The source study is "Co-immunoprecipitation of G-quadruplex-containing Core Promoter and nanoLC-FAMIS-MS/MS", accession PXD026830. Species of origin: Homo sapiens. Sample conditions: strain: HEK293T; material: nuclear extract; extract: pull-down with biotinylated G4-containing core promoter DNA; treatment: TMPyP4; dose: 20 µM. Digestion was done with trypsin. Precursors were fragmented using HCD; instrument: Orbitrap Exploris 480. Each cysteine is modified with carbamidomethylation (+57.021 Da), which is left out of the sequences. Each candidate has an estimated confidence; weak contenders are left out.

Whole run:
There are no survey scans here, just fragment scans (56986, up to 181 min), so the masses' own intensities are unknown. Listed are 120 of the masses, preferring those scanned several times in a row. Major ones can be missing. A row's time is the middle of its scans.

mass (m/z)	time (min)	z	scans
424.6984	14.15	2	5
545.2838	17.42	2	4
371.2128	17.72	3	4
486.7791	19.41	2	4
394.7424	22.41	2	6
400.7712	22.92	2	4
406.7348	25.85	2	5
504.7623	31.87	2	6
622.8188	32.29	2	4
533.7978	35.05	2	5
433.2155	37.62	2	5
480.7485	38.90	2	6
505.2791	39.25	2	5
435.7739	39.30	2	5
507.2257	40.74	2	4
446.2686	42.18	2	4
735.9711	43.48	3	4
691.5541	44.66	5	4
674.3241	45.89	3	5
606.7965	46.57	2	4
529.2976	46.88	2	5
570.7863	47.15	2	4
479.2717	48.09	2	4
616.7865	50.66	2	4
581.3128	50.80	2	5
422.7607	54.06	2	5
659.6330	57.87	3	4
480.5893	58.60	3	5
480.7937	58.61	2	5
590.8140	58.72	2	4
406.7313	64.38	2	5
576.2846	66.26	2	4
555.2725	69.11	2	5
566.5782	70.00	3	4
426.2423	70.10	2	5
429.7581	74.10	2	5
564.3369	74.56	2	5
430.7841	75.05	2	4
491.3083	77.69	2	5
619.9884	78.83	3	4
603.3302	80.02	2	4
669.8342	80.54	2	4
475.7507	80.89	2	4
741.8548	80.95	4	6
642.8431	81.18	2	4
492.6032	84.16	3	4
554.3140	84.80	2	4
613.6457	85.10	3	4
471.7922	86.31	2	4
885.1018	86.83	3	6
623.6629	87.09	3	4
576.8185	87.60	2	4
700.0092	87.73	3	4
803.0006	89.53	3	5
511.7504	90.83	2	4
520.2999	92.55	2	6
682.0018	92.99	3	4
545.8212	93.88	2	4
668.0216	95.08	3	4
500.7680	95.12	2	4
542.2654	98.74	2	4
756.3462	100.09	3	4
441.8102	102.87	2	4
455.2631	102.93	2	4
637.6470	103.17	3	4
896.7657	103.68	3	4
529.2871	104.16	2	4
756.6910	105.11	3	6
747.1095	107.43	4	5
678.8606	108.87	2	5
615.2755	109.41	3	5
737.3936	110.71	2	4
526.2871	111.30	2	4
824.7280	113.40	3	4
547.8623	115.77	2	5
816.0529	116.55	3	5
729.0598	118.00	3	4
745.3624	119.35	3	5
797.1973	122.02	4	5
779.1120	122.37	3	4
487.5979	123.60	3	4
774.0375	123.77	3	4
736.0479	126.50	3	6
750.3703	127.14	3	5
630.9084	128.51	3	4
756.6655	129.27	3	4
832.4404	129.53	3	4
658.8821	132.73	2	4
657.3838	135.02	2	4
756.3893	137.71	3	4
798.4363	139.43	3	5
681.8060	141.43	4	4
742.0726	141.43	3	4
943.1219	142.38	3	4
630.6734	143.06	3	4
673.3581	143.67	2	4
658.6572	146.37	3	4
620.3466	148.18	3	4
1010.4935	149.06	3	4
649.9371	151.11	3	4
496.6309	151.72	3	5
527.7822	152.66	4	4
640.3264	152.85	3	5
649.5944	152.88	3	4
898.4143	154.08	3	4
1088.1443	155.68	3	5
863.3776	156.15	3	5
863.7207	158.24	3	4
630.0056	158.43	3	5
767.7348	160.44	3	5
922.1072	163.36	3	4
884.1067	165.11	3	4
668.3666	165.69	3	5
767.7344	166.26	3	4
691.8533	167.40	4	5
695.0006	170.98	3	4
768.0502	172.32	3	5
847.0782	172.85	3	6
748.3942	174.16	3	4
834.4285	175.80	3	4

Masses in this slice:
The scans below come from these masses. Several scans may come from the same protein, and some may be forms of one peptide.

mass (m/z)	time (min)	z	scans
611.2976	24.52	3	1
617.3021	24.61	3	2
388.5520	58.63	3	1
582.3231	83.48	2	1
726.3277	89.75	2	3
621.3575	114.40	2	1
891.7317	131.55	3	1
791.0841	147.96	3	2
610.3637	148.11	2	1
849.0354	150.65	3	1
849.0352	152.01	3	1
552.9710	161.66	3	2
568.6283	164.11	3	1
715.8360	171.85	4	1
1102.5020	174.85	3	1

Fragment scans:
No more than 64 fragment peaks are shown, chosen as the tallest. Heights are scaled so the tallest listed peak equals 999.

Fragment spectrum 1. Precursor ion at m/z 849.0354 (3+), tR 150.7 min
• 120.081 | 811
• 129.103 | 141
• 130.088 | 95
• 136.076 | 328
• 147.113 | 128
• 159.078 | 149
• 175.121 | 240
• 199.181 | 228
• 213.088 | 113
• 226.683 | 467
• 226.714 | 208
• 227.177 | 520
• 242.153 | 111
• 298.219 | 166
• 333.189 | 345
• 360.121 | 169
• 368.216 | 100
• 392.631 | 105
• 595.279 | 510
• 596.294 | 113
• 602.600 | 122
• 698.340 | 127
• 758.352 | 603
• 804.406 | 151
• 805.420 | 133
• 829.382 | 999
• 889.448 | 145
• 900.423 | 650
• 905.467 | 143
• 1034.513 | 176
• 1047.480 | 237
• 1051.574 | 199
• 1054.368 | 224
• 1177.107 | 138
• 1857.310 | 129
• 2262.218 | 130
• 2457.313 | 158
Candidate: LLAPDM[+15.9949]FTESDDM[+15.9949]FAAYFDSAR
Reliability: 0.90
Source protein: Serine/threonine-protein kinase PRP4 homolog (PRP4K, Q13523)
Peaks accounted for:
mz,ion
175.121,y1
333.189,y3
595.279,y5
758.352,y6
829.382,y7
900.423,y8
1047.480,y9
227.177,b2
804.406,b7
199.181,a2
159.078,internal SA
213.088,internal PD
360.121,internal PDM[+15.9949]
120.081,immonium F
136.076,immonium Y

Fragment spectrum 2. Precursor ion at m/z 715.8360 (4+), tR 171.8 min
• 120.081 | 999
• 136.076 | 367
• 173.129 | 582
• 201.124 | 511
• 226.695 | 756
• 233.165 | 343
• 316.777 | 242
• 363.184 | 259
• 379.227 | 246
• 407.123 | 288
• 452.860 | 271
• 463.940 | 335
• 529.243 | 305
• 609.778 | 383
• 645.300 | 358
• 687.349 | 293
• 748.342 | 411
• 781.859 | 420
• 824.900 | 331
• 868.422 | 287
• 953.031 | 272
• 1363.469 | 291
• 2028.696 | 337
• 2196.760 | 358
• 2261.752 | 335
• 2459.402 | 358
Candidate: no peptide assigned

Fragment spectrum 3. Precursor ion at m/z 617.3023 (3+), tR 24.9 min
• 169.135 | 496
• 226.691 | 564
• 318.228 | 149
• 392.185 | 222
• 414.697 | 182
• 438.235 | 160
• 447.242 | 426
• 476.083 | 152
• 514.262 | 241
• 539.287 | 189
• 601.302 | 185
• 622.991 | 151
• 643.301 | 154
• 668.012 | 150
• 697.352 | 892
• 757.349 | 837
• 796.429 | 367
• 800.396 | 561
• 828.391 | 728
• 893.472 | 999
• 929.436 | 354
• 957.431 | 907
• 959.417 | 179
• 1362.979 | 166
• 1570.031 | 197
Candidate: LREDENAEPVGTTYQK
Reliability: 0.99
Source protein: Drebrin (DBN1, Q16643)
Peaks accounted for:
mz,ion
438.235,y3
539.287,y4
697.352,y6
796.429,y7
893.472,y8
447.242,y8^2
514.262,b4
643.301,b5
757.349,b6
828.391,b7
414.697,b7^2
957.431,b8
800.396,a7
929.436,a8

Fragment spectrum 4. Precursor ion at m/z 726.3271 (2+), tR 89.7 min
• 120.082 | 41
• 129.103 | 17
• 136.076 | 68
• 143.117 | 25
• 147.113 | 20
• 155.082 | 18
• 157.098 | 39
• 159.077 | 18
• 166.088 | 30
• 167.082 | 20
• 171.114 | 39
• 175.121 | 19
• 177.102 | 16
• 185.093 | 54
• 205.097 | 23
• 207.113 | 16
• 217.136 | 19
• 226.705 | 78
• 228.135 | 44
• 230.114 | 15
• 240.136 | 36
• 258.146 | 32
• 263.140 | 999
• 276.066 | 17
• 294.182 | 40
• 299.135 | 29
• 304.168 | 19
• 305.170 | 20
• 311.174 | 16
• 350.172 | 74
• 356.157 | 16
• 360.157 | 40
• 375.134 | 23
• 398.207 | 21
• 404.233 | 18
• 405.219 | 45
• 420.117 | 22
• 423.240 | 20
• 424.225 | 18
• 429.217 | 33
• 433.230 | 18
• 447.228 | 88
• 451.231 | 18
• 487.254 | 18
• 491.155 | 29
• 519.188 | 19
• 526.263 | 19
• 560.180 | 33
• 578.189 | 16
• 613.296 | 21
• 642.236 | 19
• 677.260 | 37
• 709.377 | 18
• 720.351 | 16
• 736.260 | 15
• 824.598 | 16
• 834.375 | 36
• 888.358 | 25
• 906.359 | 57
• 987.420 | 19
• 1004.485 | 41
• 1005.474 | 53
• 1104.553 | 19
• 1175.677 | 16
Candidate: VASASAGSCDVPSPF
Reliability: 0.99
Source protein: Drebrin (DBN1, Q16643)
Peaks accounted for:
mz,ion
166.088,y1
263.140,y2
350.172,y3
447.228,y4
171.114,b2
258.146,b3
487.254,b6
906.359,b10
429.217,y4-H2O
240.136,b3-H2O
311.174,b4-H2O
398.207,b5-H2O
526.263,b7-H2O
613.296,b8-H2O
888.358,b10-H2O
987.420,b11-H2O
143.117,a2
157.098,internal PS-CO
159.077,internal AS
167.082,internal PS-H2O
185.093,internal PS
230.114,internal ASA
276.066,internal CD
375.134,internal CDV
420.117,internal GSCD
120.082,immonium F

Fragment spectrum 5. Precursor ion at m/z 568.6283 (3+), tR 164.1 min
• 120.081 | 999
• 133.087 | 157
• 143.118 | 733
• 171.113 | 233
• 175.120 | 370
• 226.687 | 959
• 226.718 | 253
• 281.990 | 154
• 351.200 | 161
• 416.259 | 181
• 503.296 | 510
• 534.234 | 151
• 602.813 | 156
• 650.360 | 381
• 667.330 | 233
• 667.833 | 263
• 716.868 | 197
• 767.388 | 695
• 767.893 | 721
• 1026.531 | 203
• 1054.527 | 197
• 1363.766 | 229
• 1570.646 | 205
Candidate: GITVENAFSLFSAAVR plus a sodium ion in place of a proton (+21.982 Da), site not determined
Reliability: 0.40
Source protein: RCC1 and BTB domain-containing protein 1 (RCBTB1, Q8NDN9), if the peptide is right
Peaks accounted for:
mz,ion
175.120,y1
416.259,y4
503.296,y5
650.360,y6
667.330,y12^2
716.868,y13^2
767.388,y14^2
171.113,b2
1054.527,b10
143.118,a2
1026.531,a10
120.081,immonium F
667.833,y12^2 iso1
767.893,y14^2 iso1

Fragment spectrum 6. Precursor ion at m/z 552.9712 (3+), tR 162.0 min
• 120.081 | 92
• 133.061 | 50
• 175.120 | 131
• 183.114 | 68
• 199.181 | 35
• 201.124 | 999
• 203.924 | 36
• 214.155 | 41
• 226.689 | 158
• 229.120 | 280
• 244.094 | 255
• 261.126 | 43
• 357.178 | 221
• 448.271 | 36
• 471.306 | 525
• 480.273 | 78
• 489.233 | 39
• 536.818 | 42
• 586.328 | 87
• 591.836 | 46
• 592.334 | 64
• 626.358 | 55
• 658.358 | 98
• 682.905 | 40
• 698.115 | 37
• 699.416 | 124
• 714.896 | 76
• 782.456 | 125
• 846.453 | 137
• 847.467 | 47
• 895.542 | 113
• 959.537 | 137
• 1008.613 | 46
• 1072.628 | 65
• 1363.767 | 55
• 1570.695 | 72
Candidate: DLLDQILM[+15.9949]LDPAKR
Reliability: 0.99
Source protein: Serine/threonine-protein kinase PRP4 homolog (PRP4K, Q13523)
Peaks accounted for:
mz,ion
175.120,y1
471.306,y4
586.328,y5
699.416,y6
846.453,y7
959.537,y8
480.273,y8^2
1072.628,y9
536.818,y9^2
658.358,y11^2
714.896,y12^2
229.120,b2
782.456,y7-CH4SO
895.542,y8-CH4SO
448.271,y8-CH4SO^2
591.836,y10-H2O^2
592.334,y10-NH3^2
626.358,y11-CH4SO^2
682.905,y12-CH4SO^2
201.124,a2
244.094,internal DQ
261.126,internal LM[+15.9949]
357.178,internal LDQ

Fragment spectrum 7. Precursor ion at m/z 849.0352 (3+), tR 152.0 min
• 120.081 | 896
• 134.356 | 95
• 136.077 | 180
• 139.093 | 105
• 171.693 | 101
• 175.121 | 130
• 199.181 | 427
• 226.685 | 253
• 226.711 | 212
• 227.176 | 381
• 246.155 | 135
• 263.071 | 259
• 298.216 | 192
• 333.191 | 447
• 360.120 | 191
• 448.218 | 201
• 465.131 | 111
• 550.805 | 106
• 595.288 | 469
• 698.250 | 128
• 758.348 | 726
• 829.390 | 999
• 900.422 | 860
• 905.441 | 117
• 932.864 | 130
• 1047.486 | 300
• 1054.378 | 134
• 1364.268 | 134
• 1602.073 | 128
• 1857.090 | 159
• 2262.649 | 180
The same precursor as scan 1. Recurring here: scan 1's b2, y1, y3, y5, y6, y7, y8 and y9.
Candidate: LLAPDM[+15.9949]FTESDDM[+15.9949]FAAYFDSAR
Reliability: 0.99
Source protein: Serine/threonine-protein kinase PRP4 homolog (PRP4K, Q13523)
Peaks accounted for:
mz,ion
175.121,y1
246.155,y2
333.191,y3
448.218,y4
595.288,y5
758.348,y6
829.390,y7
900.422,y8
1047.486,y9
227.176,b2
298.216,b3
905.441,b8
199.181,a2
263.071,internal DM[+15.9949]
465.131,internal SDDM[+15.9949]
120.081,immonium F
136.077,immonium Y

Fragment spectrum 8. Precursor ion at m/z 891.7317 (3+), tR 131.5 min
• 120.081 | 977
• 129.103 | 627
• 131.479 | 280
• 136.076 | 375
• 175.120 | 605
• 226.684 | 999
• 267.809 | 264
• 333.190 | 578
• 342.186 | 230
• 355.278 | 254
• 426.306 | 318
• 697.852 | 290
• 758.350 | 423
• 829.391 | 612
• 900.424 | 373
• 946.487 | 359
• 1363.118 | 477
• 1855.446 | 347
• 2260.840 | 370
Against scan 1, this peptide measures about 128.09 Da heavier. The peaks in common include scan 1's y1, y3, y6, y7 and y8.
Candidate: KLLAPDM[+15.9949]FTESDDM[+15.9949]FAAYFDSAR
Reliability: 0.90
Source protein: Serine/threonine-protein kinase PRP4 homolog (PRP4K, Q13523)
Peaks accounted for:
mz,ion
175.120,y1
333.190,y3
758.350,y6
829.391,y7
900.424,y8
426.306,b4
120.081,immonium F
136.076,immonium Y

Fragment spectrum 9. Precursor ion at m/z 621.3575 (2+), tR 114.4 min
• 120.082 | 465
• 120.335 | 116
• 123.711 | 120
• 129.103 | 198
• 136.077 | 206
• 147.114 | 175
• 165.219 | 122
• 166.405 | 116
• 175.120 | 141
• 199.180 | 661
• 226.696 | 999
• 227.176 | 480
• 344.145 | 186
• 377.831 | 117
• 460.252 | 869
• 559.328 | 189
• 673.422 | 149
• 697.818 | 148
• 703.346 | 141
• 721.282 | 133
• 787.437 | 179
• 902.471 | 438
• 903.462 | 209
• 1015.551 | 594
Candidate: LLLDDLVPTSR
Reliability: 0.99
Source protein: rRNA methyltransferase 1, mitochondrial (MRM1, Q6IN84)
Peaks accounted for:
mz,ion
175.120,y1
460.252,y4
559.328,y5
787.437,y7
902.471,y8
1015.551,y9
227.176,b2
199.180,a2
344.145,internal LDD

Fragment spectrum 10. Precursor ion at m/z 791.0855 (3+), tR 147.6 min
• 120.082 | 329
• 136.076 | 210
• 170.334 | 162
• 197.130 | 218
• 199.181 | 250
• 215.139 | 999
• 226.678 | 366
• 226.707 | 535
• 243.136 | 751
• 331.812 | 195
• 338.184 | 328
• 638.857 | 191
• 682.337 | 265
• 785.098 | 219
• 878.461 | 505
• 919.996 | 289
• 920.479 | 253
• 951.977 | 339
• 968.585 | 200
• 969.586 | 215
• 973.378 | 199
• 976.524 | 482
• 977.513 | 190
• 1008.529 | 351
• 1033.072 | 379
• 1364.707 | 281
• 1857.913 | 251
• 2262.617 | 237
Candidate: EIILM[+15.9949]DLVRPQDTYQFFVK
Reliability: 0.90
Source protein: Centromere protein C (CENPC, Q03188)
Peaks accounted for:
mz,ion
197.130,y3^2
878.461,y14^2
951.977,y15^2
1008.529,y16^2
243.136,b2
976.524,y16-CH4SO^2
215.139,a2
785.098,parent-H2O^3
120.082,immonium F
136.076,immonium Y

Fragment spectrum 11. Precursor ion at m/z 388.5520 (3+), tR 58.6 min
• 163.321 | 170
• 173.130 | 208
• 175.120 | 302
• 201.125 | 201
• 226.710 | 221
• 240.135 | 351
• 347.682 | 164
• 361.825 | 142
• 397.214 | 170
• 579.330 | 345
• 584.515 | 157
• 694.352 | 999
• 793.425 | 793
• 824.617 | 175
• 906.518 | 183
Candidate: TVVVADFGLSR
Reliability: 0.90
Source protein: LIM domain kinase 2 (LIMK2, P53671)
Peaks accounted for:
mz,ion
175.120,y1
579.330,y5
694.352,y6
347.682,y6^2
201.125,b2
173.130,a2

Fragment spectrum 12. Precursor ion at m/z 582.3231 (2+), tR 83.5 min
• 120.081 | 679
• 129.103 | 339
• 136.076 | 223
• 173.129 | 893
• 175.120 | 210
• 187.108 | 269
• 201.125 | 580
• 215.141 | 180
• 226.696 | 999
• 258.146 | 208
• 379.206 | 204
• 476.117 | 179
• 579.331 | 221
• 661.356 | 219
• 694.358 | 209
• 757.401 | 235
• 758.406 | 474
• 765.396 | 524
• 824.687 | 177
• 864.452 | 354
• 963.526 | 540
Same neutral mass as scan 11, at another charge, but 25 min later. Recurring here: that scan's b2, y1, y5 and y6.
Candidate: TVVVADFGLSR
Reliability: 0.99
Source protein: LIM domain kinase 2 (LIMK2, P53671)
Peaks accounted for:
mz,ion
175.120,y1
579.331,y5
694.358,y6
765.396,y7
963.526,y9
201.125,b2
173.129,a2
258.146,internal GLS
120.081,immonium F

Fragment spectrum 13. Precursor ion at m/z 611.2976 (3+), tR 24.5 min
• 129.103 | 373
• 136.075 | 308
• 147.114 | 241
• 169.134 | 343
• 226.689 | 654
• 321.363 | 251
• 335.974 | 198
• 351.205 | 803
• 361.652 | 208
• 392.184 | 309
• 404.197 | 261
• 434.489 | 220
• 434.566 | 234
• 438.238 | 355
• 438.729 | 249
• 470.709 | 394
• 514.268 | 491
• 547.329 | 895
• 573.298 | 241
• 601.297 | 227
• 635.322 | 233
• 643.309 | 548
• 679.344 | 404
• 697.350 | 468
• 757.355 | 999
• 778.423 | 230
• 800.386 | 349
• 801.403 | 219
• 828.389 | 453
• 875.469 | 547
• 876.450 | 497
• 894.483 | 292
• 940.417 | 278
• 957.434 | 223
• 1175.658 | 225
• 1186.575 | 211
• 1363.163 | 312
Candidate: LREDENAEPVGT[-18.0106]TYQK
Reliability: 0.45
Not ruled out: LREDENAEPVGTT[-18.0106]YQK, 0.45
Source protein: Drebrin (DBN1, Q16643)
Peaks accounted for, assuming the first:
mz,ion
147.114,y1
438.238,y3
679.344,y6
875.469,y8
514.268,b4
643.309,b5
757.355,b6
828.389,b7
957.434,b8
129.103,y1-H2O
470.709,b8-NH3^2
136.075,immonium Y

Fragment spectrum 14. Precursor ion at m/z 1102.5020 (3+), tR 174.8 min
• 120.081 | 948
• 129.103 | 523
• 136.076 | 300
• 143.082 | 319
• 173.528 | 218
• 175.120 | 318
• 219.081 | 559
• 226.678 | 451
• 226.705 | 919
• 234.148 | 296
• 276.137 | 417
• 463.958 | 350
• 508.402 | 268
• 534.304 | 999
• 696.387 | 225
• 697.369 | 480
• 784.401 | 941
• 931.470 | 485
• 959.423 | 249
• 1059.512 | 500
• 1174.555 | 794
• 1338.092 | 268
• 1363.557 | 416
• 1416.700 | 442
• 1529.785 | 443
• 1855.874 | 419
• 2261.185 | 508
Candidate: SMFQSYWNEDMKEVIEIDQFSYPVYR picked at isotope +1
Reliability: 0.75
Not ruled out: SMFQSYWN[+0.9840]EDMKEVIEIDQFSYPVYR, 0.10
Source protein: RCC1 and BTB domain-containing protein 1 (RCBTB1, Q8NDN9)
Peaks accounted for, assuming the first:
mz,ion
175.120,y1
534.304,y4
697.369,y5
784.401,y6
931.470,y7
1174.555,y9
1416.700,y11
1529.785,y12
219.081,b2
276.137,internal FQ
120.081,immonium F
136.076,immonium Y

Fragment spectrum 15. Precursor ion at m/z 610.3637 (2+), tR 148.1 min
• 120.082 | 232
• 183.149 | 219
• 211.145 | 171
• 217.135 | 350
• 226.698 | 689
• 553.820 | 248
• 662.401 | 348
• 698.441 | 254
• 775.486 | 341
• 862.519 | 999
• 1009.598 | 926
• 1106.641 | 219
Candidate: LPFSLQVFLR
Reliability: 0.99
Source protein: Volume-regulated anion channel subunit LRRC8E (LRRC8E, Q6NSJ5)
Peaks accounted for:
mz,ion
662.401,y5
775.486,y6
862.519,y7
1106.641,y9
553.820,y9^2
211.145,b2
183.149,a2
120.082,immonium F

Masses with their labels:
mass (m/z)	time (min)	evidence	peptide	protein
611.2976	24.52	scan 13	LREDENAEPVGT[-18.0106]TYQK (site uncertain)	DBN1
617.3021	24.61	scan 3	LREDENAEPVGTTYQK	DBN1
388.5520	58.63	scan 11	TVVVADFGLSR	LIMK2
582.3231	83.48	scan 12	TVVVADFGLSR	LIMK2
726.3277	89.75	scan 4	VASASAGSCDVPSPF	DBN1
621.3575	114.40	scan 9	LLLDDLVPTSR	MRM1
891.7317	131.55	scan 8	KLLAPDM[+15.9949]FTESDDM[+15.9949]FAAYFDSAR	PRP4K
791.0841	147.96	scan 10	EIILM[+15.9949]DLVRPQDTYQFFVK	CENPC
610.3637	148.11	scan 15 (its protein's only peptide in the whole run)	LPFSLQVFLR	LRRC8E (rests on one peptide)
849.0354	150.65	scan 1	LLAPDM[+15.9949]FTESDDM[+15.9949]FAAYFDSAR	PRP4K
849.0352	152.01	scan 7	LLAPDM[+15.9949]FTESDDM[+15.9949]FAAYFDSAR	PRP4K
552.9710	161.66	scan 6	DLLDQILM[+15.9949]LDPAKR	PRP4K
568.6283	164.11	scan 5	GITVENAFSLFSAAVR and a sodium ion in place of a proton (+21.982 Da), position not fixed by the fragments (only a guess)	RCBTB1, if the peptide is right
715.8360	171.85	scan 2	unknown	-
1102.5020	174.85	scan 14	SMFQSYWNEDMKEVIEIDQFSYPVYR picked at isotope +1 (uncertain)	RCBTB1

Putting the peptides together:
- Scans 1, 6, 7 and 8: 3 peptides of Serine/threonine-protein kinase PRP4 homolog (PRP4K, Q13523). These scans cover residues 626-648 and 978-991 of its 1007 residues.
- Scans 3, 4 and 13: 2 peptides of Drebrin (DBN1, Q16643). These scans cover residues 150-165 and 300-314 of its 649 residues.